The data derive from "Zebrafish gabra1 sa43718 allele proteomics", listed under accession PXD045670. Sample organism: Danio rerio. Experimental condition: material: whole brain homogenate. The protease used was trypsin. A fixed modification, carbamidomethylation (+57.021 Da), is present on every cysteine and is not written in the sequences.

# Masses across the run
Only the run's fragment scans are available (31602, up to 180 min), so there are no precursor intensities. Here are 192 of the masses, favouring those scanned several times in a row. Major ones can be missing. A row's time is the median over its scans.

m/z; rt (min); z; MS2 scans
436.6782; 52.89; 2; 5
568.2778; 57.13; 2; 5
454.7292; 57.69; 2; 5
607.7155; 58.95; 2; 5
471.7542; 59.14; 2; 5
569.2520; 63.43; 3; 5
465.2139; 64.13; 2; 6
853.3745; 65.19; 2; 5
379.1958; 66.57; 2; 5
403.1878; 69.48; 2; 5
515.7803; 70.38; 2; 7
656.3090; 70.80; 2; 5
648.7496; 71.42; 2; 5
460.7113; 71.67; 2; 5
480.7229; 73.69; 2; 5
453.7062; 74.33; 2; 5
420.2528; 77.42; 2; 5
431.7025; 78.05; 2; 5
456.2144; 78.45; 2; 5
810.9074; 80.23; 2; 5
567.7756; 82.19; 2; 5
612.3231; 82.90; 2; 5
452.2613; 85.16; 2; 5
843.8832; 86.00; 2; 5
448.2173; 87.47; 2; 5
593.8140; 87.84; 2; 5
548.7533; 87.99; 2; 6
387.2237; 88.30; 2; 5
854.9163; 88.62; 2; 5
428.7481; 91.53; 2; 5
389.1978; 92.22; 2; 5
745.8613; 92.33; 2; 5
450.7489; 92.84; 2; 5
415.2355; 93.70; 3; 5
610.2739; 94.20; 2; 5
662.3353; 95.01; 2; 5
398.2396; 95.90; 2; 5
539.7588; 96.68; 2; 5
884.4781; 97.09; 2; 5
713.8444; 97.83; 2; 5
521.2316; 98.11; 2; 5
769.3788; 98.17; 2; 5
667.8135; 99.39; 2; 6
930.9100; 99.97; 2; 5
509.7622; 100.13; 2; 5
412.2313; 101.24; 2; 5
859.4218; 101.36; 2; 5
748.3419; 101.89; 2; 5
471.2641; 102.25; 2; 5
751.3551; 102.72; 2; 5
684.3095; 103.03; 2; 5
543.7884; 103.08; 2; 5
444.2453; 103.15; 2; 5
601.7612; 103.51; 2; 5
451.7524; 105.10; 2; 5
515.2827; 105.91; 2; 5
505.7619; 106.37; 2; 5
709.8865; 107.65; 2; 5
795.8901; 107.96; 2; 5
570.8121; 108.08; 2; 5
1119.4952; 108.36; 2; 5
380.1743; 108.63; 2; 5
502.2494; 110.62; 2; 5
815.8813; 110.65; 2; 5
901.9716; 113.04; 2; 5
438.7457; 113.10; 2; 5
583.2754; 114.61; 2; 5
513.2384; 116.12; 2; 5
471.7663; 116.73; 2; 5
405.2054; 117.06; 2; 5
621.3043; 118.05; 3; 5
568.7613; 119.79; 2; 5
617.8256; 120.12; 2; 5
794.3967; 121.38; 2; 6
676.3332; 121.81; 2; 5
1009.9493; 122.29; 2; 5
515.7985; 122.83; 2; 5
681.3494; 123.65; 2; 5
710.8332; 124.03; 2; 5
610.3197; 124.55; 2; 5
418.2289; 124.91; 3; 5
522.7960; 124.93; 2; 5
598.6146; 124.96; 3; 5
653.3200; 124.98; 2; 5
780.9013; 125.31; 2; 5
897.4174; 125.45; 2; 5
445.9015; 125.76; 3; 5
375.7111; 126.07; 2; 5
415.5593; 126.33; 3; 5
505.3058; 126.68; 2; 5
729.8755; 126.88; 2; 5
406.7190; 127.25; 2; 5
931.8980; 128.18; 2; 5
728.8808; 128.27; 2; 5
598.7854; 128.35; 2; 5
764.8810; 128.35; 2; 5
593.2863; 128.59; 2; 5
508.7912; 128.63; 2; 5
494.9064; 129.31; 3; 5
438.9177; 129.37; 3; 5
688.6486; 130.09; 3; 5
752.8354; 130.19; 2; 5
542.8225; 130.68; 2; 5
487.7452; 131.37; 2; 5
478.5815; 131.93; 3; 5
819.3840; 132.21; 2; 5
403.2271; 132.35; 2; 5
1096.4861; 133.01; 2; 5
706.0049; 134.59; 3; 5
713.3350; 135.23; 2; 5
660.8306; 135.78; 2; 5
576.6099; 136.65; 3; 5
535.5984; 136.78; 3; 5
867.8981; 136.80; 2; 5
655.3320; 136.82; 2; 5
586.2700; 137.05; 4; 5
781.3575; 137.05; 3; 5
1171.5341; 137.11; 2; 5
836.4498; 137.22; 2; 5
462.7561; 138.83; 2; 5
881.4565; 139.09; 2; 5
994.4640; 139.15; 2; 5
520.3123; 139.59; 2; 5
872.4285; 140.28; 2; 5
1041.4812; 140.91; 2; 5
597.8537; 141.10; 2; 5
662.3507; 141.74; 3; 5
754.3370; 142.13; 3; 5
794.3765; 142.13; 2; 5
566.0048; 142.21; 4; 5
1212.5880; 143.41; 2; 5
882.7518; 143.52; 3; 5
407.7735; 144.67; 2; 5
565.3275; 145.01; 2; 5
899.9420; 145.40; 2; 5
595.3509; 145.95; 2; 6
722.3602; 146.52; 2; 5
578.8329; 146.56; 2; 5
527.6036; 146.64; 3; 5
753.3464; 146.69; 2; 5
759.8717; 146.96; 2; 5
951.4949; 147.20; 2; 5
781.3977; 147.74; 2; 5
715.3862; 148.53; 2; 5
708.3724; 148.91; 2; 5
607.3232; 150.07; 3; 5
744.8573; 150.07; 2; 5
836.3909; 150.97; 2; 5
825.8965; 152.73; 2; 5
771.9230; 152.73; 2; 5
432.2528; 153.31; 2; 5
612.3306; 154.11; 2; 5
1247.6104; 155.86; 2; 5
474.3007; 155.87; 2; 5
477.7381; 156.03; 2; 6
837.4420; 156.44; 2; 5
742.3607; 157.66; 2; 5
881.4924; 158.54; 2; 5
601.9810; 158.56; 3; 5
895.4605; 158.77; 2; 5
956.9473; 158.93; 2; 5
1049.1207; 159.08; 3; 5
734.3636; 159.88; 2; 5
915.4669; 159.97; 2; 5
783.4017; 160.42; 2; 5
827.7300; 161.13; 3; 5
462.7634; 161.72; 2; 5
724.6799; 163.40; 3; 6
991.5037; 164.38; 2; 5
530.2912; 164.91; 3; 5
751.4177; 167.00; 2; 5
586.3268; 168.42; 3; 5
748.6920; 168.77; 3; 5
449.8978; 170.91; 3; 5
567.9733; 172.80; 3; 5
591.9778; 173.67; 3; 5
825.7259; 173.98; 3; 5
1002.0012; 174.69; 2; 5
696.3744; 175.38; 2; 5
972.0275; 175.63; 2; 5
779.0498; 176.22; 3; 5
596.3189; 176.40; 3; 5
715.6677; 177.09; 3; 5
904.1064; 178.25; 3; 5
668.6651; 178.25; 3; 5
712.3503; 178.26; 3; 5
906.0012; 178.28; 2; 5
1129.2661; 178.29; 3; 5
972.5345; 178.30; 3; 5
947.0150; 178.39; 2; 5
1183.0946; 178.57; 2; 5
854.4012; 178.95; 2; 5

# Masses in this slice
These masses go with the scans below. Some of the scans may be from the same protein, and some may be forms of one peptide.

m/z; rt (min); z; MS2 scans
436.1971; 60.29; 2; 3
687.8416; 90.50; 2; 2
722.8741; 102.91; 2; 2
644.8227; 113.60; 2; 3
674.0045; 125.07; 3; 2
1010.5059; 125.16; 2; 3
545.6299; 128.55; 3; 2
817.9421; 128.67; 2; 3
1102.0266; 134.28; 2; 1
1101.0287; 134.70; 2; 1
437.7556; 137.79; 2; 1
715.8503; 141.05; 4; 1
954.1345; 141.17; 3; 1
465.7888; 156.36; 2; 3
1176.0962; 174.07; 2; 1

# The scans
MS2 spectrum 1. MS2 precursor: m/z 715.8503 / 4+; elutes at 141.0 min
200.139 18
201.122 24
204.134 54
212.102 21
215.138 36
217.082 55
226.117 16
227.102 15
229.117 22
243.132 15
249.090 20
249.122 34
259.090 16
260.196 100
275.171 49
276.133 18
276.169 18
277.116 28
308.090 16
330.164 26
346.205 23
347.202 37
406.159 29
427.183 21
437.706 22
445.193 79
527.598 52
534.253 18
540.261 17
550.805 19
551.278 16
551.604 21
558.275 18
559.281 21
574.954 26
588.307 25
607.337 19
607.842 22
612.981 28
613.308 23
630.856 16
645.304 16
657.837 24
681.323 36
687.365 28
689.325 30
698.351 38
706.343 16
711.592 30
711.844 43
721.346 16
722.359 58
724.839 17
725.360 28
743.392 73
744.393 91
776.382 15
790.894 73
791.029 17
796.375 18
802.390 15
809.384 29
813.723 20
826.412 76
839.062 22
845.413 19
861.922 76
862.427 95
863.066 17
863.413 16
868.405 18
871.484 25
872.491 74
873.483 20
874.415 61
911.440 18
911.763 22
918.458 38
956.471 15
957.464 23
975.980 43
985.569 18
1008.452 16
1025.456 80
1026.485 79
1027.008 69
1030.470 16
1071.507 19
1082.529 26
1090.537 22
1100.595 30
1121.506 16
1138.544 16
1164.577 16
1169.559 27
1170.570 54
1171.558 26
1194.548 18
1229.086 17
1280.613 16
Rank 1: KFEEFQTDLAAHEERVNEVNQAAGK
ID confidence: confident
Peak identities:
- y2+, 204.134
- y3+, 275.171
- y4+, 346.205
- y6+, 588.307
- y7+, 687.365
- y12++, 657.837
- y13++, 722.359
- y14++, 790.894
- y14+++, 527.598
- y15++, 826.412
- y15+++, 551.278
- y16++, 861.922
- y16+++, 574.954
- y17++, 918.458
- y18++, 975.980
- y20++, 1090.537
- y21+++, 776.382
- y23+++, 862.427
- y24+++, 911.440
- b2+, 276.169
- b4+, 534.253
- b5+, 681.323
- b6+, 809.384
- b8+, 1025.456
- b9+, 1138.544
- b11+, 1280.613
- b20+++, 796.375
- b21+++, 839.062
- b9-NH3+, 1121.506
- b16-NH3++, 957.464
- p-NH3++++, 711.592
- int(FEE), 406.159
- p-NH3++++ isotope, 711.844
Further peaks fit a co-eluting peptide: TDIDIKGPDVDIK (2+, m/z 714.88): b2+ 217.082, y2+ 260.196, b3+ 330.164, b4+ 445.193, b5+ 558.275, b7+ 743.392, y8+ 871.484, b11+ 1169.559

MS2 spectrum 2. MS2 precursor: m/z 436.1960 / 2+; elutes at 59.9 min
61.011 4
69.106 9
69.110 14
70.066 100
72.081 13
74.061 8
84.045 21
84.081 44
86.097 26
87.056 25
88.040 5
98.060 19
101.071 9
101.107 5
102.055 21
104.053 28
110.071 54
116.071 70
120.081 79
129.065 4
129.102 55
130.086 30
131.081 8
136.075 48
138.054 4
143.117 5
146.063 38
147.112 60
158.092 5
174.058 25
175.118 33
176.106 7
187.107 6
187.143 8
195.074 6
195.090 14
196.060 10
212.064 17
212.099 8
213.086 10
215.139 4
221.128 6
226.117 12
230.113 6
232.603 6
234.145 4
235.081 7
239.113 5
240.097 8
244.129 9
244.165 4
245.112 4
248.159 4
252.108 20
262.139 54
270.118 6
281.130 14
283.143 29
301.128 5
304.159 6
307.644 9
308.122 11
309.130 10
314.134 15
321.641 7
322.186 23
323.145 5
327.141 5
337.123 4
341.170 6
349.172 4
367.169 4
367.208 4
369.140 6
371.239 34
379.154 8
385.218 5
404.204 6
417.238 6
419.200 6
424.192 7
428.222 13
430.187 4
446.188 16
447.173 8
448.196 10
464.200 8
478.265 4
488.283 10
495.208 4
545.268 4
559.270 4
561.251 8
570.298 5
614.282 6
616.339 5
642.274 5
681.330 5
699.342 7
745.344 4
Rank 1: FYHGHNP
ID confidence: confident
Peak identities:
- y1+, 116.071
- y2+, 230.113
- y3+, 367.169
- y4+, 424.192
- y5+, 561.251
- y5++, 281.130
- b3+, 448.196
- b5+, 642.274
- b5++, 321.641
- y1-H2O+, 98.060
- y2-NH3+, 213.086
- b3-H2O+, 430.187
- a2+, 283.143
- a5+, 614.282
- int(GHN), 309.130
- int(HGHN), 446.188
- int(YHGH), 495.208
- P immonium, 70.066
- N immonium, 87.056
- H immonium, 110.071
- F immonium, 120.081
- Y immonium, 136.075

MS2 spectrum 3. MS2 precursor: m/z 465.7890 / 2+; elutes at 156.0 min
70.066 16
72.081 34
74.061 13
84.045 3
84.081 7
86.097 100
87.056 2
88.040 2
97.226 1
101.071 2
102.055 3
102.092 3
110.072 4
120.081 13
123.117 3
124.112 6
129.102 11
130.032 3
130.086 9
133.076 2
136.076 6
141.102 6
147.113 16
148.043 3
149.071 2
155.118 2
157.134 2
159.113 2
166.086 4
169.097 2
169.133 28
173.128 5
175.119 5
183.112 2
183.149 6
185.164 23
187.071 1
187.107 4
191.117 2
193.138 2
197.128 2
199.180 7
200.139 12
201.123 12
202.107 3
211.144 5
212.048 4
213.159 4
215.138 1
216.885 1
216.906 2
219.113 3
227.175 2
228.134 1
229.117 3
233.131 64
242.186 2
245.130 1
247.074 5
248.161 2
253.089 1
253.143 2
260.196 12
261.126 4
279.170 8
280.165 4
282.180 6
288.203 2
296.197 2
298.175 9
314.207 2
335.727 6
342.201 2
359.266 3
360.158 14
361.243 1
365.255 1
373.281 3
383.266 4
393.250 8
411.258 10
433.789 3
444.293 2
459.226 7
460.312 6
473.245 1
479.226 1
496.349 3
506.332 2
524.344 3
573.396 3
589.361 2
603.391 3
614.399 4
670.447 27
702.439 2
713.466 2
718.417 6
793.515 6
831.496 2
Rank 1: VIDMLVIK
ID confidence: fairly confident
Peak identities:
- y1+, 147.113
- y2+, 260.196
- y3+, 359.266
- y5+, 603.391
- y6+, 718.417
- y7+, 831.496
- b2+, 213.159
- b4+, 459.226
- y1-H2O+, 129.102
- y1-NH3+, 130.086
- y2-H2O+, 242.186
- a2+, 185.164
- int(IDM), 360.158
- int(IDML), 473.245
- V immonium, 72.081
- K-NH3 immonium, 84.081
- L/I immonium, 86.097
- D immonium, 88.040
Further peaks fit a co-eluting peptide: M[+15.9949]LPLSLLK (2+, m/z 465.79): b2+ 261.126, y3+ 373.281, y4+ 460.312, y5+ 573.396, y6+ 670.447

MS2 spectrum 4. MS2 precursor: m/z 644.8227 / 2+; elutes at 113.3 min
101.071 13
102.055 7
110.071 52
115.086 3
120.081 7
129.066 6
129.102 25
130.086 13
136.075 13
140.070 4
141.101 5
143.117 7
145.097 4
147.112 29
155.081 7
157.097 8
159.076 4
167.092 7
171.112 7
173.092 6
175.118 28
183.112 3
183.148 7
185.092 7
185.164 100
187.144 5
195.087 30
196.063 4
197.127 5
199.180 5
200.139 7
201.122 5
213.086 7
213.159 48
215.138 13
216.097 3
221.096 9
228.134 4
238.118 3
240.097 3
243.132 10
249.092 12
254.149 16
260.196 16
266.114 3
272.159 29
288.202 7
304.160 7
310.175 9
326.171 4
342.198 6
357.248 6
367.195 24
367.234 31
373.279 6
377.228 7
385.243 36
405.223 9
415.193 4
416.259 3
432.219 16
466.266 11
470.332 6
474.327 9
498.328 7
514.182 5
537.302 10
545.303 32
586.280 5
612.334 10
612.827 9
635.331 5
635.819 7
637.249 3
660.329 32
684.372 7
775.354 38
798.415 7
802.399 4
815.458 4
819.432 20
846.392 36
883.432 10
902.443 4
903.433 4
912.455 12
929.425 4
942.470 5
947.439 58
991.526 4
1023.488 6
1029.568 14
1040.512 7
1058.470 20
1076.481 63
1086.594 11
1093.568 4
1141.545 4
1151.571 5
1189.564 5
Rank 1: VLETADDIQER
ID confidence: confident
Peak identities:
- y1+, 175.118
- y2+, 304.160
- y3+, 432.219
- y4+, 545.303
- y5+, 660.329
- y6+, 775.354
- y7+, 846.392
- y8+, 947.439
- y9+, 1076.481
- y10+, 1189.564
- b2+, 213.159
- b3+, 342.198
- y3-NH3+, 415.193
- y8-H2O+, 929.425
- y9-H2O+, 1058.470
- y10-H2O++, 586.280
- a2+, 185.164
- p-H2O++, 635.819
- Q immonium, 101.071
- E immonium, 102.055
Further peaks fit a co-eluting peptide: M[+15.9949]TQNNFAVGYK (2+, m/z 644.80): y1+ 147.112, y2+ 310.175, y3+ 367.195, y4+ 466.266, y5+ 537.302, y6+ 684.372, y7+ 798.415, y8+ 912.455, y9+ 1040.512

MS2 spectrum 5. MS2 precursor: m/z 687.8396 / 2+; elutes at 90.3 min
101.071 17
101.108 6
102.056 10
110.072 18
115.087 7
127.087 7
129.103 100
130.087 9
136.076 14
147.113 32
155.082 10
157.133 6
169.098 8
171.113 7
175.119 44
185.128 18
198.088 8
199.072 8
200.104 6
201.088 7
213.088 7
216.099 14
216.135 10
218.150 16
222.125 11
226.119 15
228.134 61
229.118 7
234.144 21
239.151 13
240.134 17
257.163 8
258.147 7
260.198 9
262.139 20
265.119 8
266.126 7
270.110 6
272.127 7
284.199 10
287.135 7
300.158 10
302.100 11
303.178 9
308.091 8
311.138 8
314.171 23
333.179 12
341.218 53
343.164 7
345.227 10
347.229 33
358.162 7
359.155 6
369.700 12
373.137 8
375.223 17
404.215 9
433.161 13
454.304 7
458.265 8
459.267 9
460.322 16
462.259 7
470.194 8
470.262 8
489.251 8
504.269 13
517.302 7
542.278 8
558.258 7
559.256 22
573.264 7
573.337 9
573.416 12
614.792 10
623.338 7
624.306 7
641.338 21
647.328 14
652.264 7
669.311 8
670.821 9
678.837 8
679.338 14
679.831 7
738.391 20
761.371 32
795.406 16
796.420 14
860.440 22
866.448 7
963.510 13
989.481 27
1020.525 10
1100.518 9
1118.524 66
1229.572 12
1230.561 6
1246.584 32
Rank 1: KQEEVNSAWQR
ID confidence: confident
Peak identities:
- y1+, 175.119
- y2+, 303.178
- y5+, 647.328
- y6+, 761.371
- y7+, 860.440
- y8+, 989.481
- y9+, 1118.524
- y10+, 1246.584
- b2+, 257.163
- y9-H2O+, 1100.518
- y10-H2O++, 614.792
- b2-H2O+, 239.151
- b2-NH3+, 240.134
- a1+, 101.108
- p-H2O++, 678.837
- int(EVN), 343.164
- int(EEV), 358.162
- Q immonium, 101.071
- E immonium, 102.056

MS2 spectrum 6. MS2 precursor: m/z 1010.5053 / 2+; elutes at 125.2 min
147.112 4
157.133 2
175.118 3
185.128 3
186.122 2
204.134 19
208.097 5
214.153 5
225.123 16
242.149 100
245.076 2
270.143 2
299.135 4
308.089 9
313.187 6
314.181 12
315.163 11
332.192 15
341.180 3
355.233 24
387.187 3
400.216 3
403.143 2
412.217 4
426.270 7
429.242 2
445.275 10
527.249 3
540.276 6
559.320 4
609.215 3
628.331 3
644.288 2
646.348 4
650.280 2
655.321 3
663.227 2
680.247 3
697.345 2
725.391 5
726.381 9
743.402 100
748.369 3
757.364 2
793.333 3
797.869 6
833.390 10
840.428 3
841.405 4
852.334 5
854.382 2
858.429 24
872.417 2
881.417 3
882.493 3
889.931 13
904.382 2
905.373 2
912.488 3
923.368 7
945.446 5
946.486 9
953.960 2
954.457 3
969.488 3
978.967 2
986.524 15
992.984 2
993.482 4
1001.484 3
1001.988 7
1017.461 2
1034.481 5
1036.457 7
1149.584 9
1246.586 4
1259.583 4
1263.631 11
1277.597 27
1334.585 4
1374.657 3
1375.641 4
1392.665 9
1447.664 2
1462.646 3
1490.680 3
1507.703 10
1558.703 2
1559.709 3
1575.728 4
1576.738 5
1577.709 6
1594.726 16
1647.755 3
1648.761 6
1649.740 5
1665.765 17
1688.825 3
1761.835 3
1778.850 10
Rank 1: LQIASDENYKDPSNLQGK
ID confidence: confident
Peak identities:
- y1+, 147.112
- y2+, 204.134
- y3+, 332.192
- y4+, 445.275
- y5+, 559.320
- y6+, 646.348
- y7+, 743.402
- y8+, 858.429
- y9+, 986.524
- y10+, 1149.584
- y11+, 1263.631
- y12+, 1392.665
- y13+, 1507.703
- y14+, 1594.726
- y14++, 797.869
- y15+, 1665.765
- y15++, 833.390
- y16+, 1778.850
- y16++, 889.931
- y17++, 953.960
- b2+, 242.149
- b3+, 355.233
- b4+, 426.270
- b6+, 628.331
- b7+, 757.364
- b9+, 1034.481
- b11+, 1277.597
- b12+, 1374.657
- b14+, 1575.728
- b15+, 1688.825
- y2-H2O+, 186.122
- y3-H2O+, 314.181
- y3-NH3+, 315.163
- y7-H2O+, 725.391
- y7-NH3+, 726.381
- y8-H2O+, 840.428
- y8-NH3+, 841.405
- y9-NH3+, 969.488
- y12-NH3+, 1375.641
- y13-NH3+, 1490.680
- y14-H2O+, 1576.738
- y14-NH3+, 1577.709
- y15-H2O+, 1647.755
- y15-NH3+, 1648.761
- y16-NH3+, 1761.835
- y16-NH3++, 881.417
- y17-NH3++, 945.446
- b2-NH3+, 225.123
- b8-NH3+, 854.382
- b9-NH3+, 1017.461
- b11-H2O+, 1259.583
- b14-NH3+, 1558.703
- a2+, 214.153
- p-H2O++, 1001.484
- p-NH3++, 1001.988
- int(IA-CO), 157.133
- int(IA), 185.128
- int(DE), 245.076
- int(PSN), 299.135
- int(QIA), 313.187
- int(KDP), 341.180
- int(IASD), 387.187
- int(QIAS), 400.216
- int(ASDE), 403.143
- int(PSNL), 412.217
- int(PSNLQ), 540.276
- y17++ isotope, 954.457
- b14-NH3+ isotope, 1559.709

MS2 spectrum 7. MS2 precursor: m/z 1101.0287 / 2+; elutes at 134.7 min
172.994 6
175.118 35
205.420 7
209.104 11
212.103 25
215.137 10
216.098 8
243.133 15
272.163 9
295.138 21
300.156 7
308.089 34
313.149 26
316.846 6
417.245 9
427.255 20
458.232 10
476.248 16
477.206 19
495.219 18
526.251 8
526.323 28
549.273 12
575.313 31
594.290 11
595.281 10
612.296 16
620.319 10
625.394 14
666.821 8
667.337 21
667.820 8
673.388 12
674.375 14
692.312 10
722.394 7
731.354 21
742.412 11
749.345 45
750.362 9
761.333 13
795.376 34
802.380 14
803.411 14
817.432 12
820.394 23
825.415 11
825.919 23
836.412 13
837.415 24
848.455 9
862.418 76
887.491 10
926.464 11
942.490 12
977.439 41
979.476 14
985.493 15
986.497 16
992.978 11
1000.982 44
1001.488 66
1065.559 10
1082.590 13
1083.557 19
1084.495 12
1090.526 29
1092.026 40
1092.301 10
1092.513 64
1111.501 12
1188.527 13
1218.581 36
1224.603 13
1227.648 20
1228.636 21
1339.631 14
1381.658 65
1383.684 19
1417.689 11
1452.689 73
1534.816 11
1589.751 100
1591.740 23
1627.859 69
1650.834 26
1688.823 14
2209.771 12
Rank 1: EAPNTVHAYQLDIGTQQCR
ID confidence: confident
Peak identities:
- y1+, 175.118
- y5+, 692.312
- y7+, 862.418
- y8+, 977.439
- y9+, 1090.526
- y10+, 1218.581
- y11+, 1381.658
- y13+, 1589.751
- y13++, 795.376
- y14+, 1688.823
- y17++, 1000.982
- b6+, 612.296
- b7+, 749.345
- b8+, 820.394
- b10+, 1111.501
- b11+, 1224.603
- b12+, 1339.631
- b13+, 1452.689
- y14-NH3++, 836.412
- b5-H2O+, 495.219
- b6-H2O+, 594.290
- b6-NH3+, 595.281
- b7-H2O+, 731.354
- b8-H2O+, 802.380
- p-H2O++, 1092.026
- p-NH3++, 1092.513
- int(HA), 209.104
- int(PN), 212.103
- int(NT), 216.098
- int(PNT-H2O), 295.138
- int(PNT), 313.149
- int(AYQL), 476.248
- int(PNTVH), 549.273
- y17++ isotope, 1001.488

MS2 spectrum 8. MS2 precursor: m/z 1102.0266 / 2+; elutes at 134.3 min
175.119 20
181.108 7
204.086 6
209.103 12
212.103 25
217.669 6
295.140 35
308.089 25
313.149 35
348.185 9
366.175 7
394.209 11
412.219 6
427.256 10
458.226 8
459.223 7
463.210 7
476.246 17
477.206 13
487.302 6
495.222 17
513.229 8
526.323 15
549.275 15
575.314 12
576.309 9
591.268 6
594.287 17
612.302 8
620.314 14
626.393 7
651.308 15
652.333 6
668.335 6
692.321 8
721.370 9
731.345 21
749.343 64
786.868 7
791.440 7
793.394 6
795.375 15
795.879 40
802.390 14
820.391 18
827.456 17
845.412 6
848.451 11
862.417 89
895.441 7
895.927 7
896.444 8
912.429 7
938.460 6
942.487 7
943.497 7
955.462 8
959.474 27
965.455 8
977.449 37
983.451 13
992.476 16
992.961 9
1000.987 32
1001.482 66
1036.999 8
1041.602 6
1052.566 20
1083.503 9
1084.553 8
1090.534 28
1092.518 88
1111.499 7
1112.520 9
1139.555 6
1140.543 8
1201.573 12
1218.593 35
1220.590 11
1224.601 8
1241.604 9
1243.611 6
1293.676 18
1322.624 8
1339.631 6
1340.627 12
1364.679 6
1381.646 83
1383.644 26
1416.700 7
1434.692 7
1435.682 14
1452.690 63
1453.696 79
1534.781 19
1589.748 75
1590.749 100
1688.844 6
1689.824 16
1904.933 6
Rank 1: EAPNTVHAYQLDIGTQQCR selected as M+2
ID confidence: confident
Peak identities:
- y1+, 175.119
- y3+, 463.210
- y4+, 591.268
- y5+, 692.321
- y7+, 862.417
- y8+, 977.449
- y9+, 1090.534
- y10+, 1218.593
- y11+, 1381.646
- y13+, 1589.748
- y13++, 795.375
- y14+, 1688.844
- y15++, 895.441
- y17++, 1000.987
- b5+, 513.229
- b6+, 612.302
- b7+, 749.343
- b8+, 820.391
- b9+, 983.451
- b10+, 1111.499
- b11+, 1224.601
- b12+, 1339.631
- b13+, 1452.690
- y10-NH3+, 1201.573
- y13-NH3++, 786.868
- y17-NH3++, 992.476
- b5-H2O+, 495.222
- b6-H2O+, 594.287
- b7-H2O+, 731.345
- b8-H2O+, 802.390
- b9-H2O+, 965.455
- b12-NH3+, 1322.624
- b13-H2O+, 1434.692
- b13-NH3+, 1435.682
- a9+, 955.462
- p-NH3++, 1092.518
- int(HA-CO), 181.108
- int(HA), 209.103
- int(PN), 212.103
- int(PNT-H2O), 295.140
- int(PNT), 313.149
- int(PNTV), 412.219
- int(PNTVH), 549.275
- int(PNTVHA), 620.314
- y13++ isotope, 795.879
- y17++ isotope, 1001.482
- b12+ isotope, 1340.627
- b13+ isotope, 1453.696
- y13+ isotope, 1590.749

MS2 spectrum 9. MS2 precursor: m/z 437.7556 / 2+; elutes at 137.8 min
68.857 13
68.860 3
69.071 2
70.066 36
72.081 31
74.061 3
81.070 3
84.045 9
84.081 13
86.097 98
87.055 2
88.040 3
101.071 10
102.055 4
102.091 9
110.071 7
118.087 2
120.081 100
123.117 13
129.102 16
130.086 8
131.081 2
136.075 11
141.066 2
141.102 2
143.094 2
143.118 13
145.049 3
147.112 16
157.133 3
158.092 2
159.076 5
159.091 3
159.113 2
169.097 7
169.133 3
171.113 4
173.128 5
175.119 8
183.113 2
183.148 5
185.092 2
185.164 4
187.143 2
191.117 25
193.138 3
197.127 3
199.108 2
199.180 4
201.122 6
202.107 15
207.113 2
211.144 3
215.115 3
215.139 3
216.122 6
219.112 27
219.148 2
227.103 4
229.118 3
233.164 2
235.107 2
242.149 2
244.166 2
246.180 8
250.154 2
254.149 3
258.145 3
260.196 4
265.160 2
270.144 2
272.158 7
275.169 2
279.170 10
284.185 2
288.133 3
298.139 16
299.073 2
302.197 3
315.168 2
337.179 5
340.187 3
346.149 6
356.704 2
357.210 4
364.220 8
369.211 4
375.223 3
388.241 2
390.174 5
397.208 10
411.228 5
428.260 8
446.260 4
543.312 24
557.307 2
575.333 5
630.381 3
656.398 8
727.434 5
Rank 1: FALPAEVK
ID confidence: confident
Peak identities:
- y1+, 147.112
- y2+, 246.180
- y3+, 375.223
- y4+, 446.260
- y5+, 543.312
- y5++, 272.158
- y6+, 656.398
- y7+, 727.434
- y7++, 364.220
- b2+, 219.112
- y1-H2O+, 129.102
- y1-NH3+, 130.086
- y3-H2O+, 357.210
- a2+, 191.117
- int(PA-CO), 141.102
- int(PA), 169.097
- int(LP-CO), 183.148
- int(EV-CO), 201.122
- int(LP), 211.144
- int(EV), 229.118
- int(PAE), 298.139
- int(PAEV), 397.208
- P immonium, 70.066
- V immonium, 72.081
- E-H2O immonium, 84.045
- K-NH3 immonium, 84.081
- L/I immonium, 86.097
- E immonium, 102.055
- F immonium, 120.081

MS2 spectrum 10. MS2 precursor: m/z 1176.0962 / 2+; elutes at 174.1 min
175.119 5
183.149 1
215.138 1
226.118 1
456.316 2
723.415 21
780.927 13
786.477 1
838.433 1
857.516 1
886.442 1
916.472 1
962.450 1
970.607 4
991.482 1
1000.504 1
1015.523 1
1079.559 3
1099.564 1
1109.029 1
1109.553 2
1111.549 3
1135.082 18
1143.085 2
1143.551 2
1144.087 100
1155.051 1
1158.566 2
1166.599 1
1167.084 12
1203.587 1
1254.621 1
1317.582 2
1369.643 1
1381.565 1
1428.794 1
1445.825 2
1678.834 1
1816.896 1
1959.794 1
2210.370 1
Rank 1: EQLM[+15.9949]ASDDFGRDLASVQALLR
ID confidence: fairly confident
Peak identities:
- y1+, 175.119
- y7+, 786.477
- y8+, 857.516
- y9+, 970.607
- y13+, 1445.825
- y13++, 723.415
- y14++, 780.927
- y15++, 838.433
- y20++, 1111.549
- b12+, 1381.565
- y13-NH3+, 1428.794
- y17-NH3+, 1816.896
- y20-CH4SO++, 1079.559
- p-CH4SO++, 1144.087
- p-H2O++, 1167.084

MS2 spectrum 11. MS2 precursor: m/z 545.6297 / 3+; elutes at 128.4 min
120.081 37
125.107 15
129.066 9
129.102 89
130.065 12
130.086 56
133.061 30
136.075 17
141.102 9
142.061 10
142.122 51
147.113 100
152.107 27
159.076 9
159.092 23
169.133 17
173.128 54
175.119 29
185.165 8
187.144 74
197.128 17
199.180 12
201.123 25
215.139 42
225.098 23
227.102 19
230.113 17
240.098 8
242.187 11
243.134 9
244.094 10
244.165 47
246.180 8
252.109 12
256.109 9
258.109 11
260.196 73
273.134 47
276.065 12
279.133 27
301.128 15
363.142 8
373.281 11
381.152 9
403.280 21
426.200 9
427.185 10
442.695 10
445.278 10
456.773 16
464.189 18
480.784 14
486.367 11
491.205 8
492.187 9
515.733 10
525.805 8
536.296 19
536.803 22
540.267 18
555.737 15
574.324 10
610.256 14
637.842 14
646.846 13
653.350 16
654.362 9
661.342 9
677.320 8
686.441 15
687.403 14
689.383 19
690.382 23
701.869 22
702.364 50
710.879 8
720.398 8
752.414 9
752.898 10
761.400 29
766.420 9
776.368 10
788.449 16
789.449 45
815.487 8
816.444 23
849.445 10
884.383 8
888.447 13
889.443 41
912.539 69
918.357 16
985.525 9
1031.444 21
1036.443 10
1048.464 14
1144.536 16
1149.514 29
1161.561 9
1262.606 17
Rank 1: LTQENHPEAELILK
ID confidence: confident
Peak identities:
- y1+, 147.113
- y2+, 260.196
- y3+, 373.281
- y3++, 187.144
- y4+, 486.367
- y6+, 686.441
- y7+, 815.487
- y8+, 912.539
- y8++, 456.773
- y11++, 646.846
- y12++, 710.879
- y13++, 761.400
- b2+, 215.139
- b10+, 1149.514
- b11+, 1262.606
- y1-H2O+, 129.102
- y1-NH3+, 130.086
- y2-H2O+, 242.187
- y11-H2O++, 637.842
- y12-H2O++, 701.869
- y12-NH3++, 702.364
- b2-H2O+, 197.128
- int(ENH-H2O), 363.142
- int(ENH), 381.152
- int(PEAE), 427.185
- int(PEAEL), 540.267
- int(PEAELI), 653.350

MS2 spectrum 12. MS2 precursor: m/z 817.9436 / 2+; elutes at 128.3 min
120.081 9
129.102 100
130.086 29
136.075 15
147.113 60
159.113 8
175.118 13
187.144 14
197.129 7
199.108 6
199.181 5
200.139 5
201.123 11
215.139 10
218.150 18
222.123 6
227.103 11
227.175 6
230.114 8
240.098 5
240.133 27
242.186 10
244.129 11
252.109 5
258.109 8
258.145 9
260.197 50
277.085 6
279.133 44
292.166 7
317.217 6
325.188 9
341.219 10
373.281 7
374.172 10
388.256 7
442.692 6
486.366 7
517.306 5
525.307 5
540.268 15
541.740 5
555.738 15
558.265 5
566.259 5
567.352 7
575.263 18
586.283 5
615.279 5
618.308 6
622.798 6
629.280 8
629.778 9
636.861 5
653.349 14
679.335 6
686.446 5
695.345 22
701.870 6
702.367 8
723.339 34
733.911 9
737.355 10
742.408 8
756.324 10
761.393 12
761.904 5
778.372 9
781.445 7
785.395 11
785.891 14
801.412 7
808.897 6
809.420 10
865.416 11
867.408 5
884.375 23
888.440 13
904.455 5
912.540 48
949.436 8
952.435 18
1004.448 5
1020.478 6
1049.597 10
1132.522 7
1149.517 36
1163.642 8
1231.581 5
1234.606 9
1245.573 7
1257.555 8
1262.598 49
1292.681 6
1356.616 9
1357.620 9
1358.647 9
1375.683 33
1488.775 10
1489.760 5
Same neutral mass as scan 11, at another charge and at about the same time. Shared peaks include scan 11's b11+, y1+, y2+, y3+, y4+, y6+, y8+ and y13++.
Rank 1: LTQENHPEAELILK
ID confidence: confident
Peak identities:
- y1+, 147.113
- y2+, 260.197
- y3+, 373.281
- y4+, 486.366
- y6+, 686.446
- y8+, 912.540
- y9+, 1049.597
- y9++, 525.307
- y10+, 1163.642
- y11+, 1292.681
- y13++, 761.393
- b2+, 215.139
- b5+, 586.283
- b6+, 723.339
- b8+, 949.436
- b9+, 1020.478
- b10+, 1149.517
- b10++, 575.263
- b11+, 1262.598
- b12+, 1375.683
- b13+, 1488.775
- y1-H2O+, 129.102
- y1-NH3+, 130.086
- y2-H2O+, 242.186
- y12-H2O++, 701.870
- y12-NH3++, 702.367
- b2-H2O+, 197.129
- b3-H2O+, 325.188
- b10-H2O++, 566.259
- b11-NH3+, 1245.573
- b11-H2O++, 622.798
- b12-NH3+, 1358.647
- b12-H2O++, 679.335
- a2+, 187.144
- a6+, 695.345
- a11+, 1234.606
- p-NH3++, 809.420
- int(PE-CO), 199.108
- int(LI-CO), 199.181
- int(PE), 227.103
- int(LI), 227.175
- int(TQ), 230.114
- int(QE-H2O), 240.098
- int(NH), 252.109
- int(QE), 258.109
- int(PEAEL), 540.268
- int(PEAELI), 653.349

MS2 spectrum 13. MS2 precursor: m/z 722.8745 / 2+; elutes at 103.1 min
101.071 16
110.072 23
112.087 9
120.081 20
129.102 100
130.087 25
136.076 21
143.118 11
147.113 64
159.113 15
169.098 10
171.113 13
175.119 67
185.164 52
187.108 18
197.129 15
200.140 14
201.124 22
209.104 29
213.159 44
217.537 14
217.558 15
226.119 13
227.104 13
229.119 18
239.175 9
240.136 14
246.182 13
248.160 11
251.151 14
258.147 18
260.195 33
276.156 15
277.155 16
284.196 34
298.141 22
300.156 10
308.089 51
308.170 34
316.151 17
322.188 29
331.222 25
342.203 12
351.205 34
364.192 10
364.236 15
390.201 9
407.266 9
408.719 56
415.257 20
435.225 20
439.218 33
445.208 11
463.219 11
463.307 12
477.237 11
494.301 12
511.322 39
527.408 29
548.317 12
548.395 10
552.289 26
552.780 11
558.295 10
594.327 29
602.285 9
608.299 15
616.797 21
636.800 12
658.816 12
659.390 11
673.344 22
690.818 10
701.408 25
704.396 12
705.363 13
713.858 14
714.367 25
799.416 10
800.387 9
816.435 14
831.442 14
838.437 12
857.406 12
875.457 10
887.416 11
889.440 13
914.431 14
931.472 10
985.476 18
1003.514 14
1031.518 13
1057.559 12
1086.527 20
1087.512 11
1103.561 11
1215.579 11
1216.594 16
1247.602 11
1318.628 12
Against scan 4, this peptide measures about 156.10 Da heavier. Recurring here: that scan's b2+, b3+ and y1+. Shifted by that mass: scan 4's y4+ to 701.408 (y5+ here), y5+ to 816.435 (y6+ here), y6+ to 931.472 (y7+ here), y8+ to 1103.561 (y9+ here).
Rank 1: VLETADDIQERR
ID confidence: confident
Peak identities:
- y1+, 175.119
- y2+, 331.222
- y5+, 701.408
- y6+, 816.435
- y6++, 408.719
- y7+, 931.472
- y9+, 1103.561
- y10++, 616.797
- y11++, 673.344
- b2+, 213.159
- b3+, 342.203
- b9+, 985.476
- y6-NH3+, 799.416
- y7-NH3+, 914.431
- y9-NH3+, 1086.527
- y10-NH3+, 1215.579
- a2+, 185.164
- p-H2O++, 713.858
- p-NH3++, 714.367
- Q immonium, 101.071
- R-NH3 immonium, 112.087

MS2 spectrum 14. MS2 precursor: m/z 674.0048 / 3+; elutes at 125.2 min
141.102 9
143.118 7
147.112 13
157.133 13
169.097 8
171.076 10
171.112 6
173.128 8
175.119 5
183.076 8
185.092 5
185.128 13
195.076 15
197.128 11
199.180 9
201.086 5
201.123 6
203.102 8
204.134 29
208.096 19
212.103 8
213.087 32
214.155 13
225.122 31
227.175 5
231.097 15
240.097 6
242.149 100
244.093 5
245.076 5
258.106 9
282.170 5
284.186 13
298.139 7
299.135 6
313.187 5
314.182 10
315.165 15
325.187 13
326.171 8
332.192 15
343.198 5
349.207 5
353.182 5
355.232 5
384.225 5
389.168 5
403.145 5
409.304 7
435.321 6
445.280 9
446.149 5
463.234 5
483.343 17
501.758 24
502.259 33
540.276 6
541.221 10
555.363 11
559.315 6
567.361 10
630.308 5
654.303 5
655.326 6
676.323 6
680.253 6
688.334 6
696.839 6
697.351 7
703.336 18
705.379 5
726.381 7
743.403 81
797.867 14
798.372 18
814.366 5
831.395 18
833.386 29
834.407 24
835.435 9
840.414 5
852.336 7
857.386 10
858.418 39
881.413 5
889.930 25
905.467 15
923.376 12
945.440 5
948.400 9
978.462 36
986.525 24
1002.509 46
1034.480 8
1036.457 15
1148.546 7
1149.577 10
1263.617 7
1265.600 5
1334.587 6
The same neutral mass as scan 6, in a different charge state and at about the same time. Shared peaks include scan 6's y5+, y7+, y9+, y10+, y11+, y14++, y15++ and y16++.
Rank 1: LQIASDENYKDPSNLQGK
ID confidence: confident
Peak identities:
- y1+, 147.112
- y2+, 204.134
- y3+, 332.192
- y4+, 445.280
- y5+, 559.315
- y7+, 743.403
- y9+, 986.525
- y10+, 1149.577
- y11+, 1263.617
- y12++, 696.839
- y14++, 797.867
- y15++, 833.386
- y16++, 889.930
- b2+, 242.149
- b3+, 355.232
- b9+, 1034.480
- y3-H2O+, 314.182
- y3-NH3+, 315.165
- y7-NH3+, 726.381
- y8-H2O+, 840.414
- y12-NH3++, 688.334
- y16-NH3++, 881.413
- y17-NH3++, 945.440
- b2-NH3+, 225.122
- a2+, 214.155
- int(PSN), 299.135
- int(QIA), 313.187
- int(ASDE), 403.145
- int(SDEN), 446.149
- int(PSNLQ), 540.276
- y14++ isotope, 798.372

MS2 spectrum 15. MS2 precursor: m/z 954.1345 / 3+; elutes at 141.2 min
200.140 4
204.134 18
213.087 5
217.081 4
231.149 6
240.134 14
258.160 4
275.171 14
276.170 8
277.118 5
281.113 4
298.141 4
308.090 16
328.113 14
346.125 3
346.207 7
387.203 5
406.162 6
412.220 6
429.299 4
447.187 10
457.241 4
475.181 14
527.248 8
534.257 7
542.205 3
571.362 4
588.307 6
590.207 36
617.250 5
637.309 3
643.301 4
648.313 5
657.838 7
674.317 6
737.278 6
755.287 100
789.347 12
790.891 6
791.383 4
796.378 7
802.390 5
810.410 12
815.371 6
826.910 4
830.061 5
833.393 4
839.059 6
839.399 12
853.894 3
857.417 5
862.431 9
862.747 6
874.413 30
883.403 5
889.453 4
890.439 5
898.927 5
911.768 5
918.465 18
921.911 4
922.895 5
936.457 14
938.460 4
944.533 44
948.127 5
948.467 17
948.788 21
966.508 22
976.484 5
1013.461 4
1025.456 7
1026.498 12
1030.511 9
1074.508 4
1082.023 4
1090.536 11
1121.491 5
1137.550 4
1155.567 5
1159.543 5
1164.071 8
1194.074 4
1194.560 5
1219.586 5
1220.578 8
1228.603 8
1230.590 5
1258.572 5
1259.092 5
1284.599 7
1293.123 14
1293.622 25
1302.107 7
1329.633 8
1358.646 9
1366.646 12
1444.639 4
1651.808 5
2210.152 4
Same neutral mass as scan 1, in a different charge state and at about the same time. Shared peaks include scan 1's y2+, y3+, y4+, y6+, y12++, y14++, y17++ and y20++.
Rank 1: KFEEFQTDLAAHEERVNEVNQAAGK
ID confidence: confident
Peak identities:
- y2+, 204.134
- y3+, 275.171
- y4+, 346.207
- y6+, 588.307
- y12++, 657.838
- y14++, 790.891
- y15+, 1651.808
- y17++, 918.465
- y19++, 1026.498
- y20++, 1090.536
- y21++, 1164.071
- y22++, 1228.603
- y23++, 1293.123
- y24++, 1366.646
- b2+, 276.170
- b4+, 534.257
- b8+, 1025.456
- b20++, 1194.074
- b22++, 1293.622
- y5-NH3+, 457.241
- y20-NH3++, 1082.023
- y21-NH3++, 1155.567
- y22-H2O++, 1219.586
- b2-H2O+, 258.160
- b3-H2O+, 387.203
- b6-H2O+, 791.383
- b22-H2O++, 1284.599
- p-H2O+++, 948.127
- p-NH3+++, 948.467
- int(FEE), 406.162

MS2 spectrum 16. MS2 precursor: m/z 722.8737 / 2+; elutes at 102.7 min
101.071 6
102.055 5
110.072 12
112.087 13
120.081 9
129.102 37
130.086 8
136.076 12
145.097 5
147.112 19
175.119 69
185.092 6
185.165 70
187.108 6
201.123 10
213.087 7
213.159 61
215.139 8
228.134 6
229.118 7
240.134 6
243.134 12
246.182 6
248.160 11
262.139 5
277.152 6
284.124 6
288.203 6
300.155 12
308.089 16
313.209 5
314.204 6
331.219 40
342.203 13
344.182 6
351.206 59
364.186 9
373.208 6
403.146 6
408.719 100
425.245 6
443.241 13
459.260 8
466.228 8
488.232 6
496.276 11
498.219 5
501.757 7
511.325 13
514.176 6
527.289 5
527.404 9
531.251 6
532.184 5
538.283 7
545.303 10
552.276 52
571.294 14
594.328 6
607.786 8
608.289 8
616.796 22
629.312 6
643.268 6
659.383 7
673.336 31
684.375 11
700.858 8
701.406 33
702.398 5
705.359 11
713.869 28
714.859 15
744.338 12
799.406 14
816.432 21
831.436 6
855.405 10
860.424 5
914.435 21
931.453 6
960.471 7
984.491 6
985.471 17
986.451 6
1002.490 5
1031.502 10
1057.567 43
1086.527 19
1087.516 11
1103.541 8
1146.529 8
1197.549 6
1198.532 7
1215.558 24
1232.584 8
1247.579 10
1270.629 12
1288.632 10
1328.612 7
The same precursor as scan 13 and at about the same time. Recurring here: that scan's y2+, y5+, y6+, y6++, y7+, y9+, y10++ and y11++.
Rank 1: VLETADDIQERR
ID confidence: confident
Peak identities:
- y1+, 175.119
- y2+, 331.219
- y5+, 701.406
- y6+, 816.432
- y6++, 408.719
- y7+, 931.453
- y7++, 466.228
- y8+, 1002.490
- y8++, 501.757
- y9+, 1103.541
- y9++, 552.276
- y10+, 1232.584
- y10++, 616.796
- y11++, 673.336
- b2+, 213.159
- b3+, 342.203
- b6+, 629.312
- b7+, 744.338
- b9+, 985.471
- b11+, 1270.629
- y2-H2O+, 313.209
- y3-NH3+, 443.241
- y4-NH3+, 571.294
- y5-NH3+, 684.375
- y6-NH3+, 799.406
- y7-NH3+, 914.435
- y8-H2O+, 984.491
- y9-NH3+, 1086.527
- y10-NH3+, 1215.558
- y10-H2O++, 607.786
- y10-NH3++, 608.289
- b4-H2O+, 425.245
- b5-H2O+, 496.276
- a2+, 185.165
- a3+, 314.204
- p-H2O++, 713.869
- int(DI-CO), 201.123
- int(LE-CO), 215.139
- int(DI), 229.118
- int(LE), 243.134
- int(LET), 344.182
- int(TADD), 403.146
- Q immonium, 101.071
- E immonium, 102.055
- R-NH3 immonium, 112.087

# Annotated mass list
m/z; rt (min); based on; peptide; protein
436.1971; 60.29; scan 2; FYHGHNP; ndufa6
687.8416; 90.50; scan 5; KQEEVNSAWQR; sptan1
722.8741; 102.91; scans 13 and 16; VLETADDIQERR; sptan1
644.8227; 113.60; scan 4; VLETADDIQER; sptan1
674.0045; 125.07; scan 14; LQIASDENYKDPSNLQGK; sptan1
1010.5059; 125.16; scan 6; LQIASDENYKDPSNLQGK; sptan1
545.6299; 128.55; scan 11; LTQENHPEAELILK; sptan1
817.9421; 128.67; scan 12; LTQENHPEAELILK; sptan1
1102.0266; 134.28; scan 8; EAPNTVHAYQLDIGTQQCR selected as M+2; ndufa6
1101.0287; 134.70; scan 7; EAPNTVHAYQLDIGTQQCR; ndufa6
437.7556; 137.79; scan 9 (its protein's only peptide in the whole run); FALPAEVK; pbxip1b (rests on one peptide)
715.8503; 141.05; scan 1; KFEEFQTDLAAHEERVNEVNQAAGK; sptan1
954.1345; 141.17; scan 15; KFEEFQTDLAAHEERVNEVNQAAGK; sptan1
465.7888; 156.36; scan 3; VIDMLVIK; ndufa6
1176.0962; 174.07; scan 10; EQLM[+15.9949]ASDDFGRDLASVQALLR; sptan1

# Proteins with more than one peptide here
- Scans 1, 4, 5, 6, 10, 11, 12, 13, 14, 15 and 16: 7 peptides of Spectrin alpha chain, non-erythrocytic 1 (sptan1, A0A8M9PQF2). These scans cover residues 8-19, 64-81, 190-239 and 275-295 of its 2501 residues.
- Scans 2, 3, 7 and 8: 3 peptides of NADH dehydrogenase [ubiquinone] 1 alpha subcomplex subunit 6 (ndufa6, Q8AW03). These scans cover residues 42-60, 78-85 and 122-128 of its 128 residues.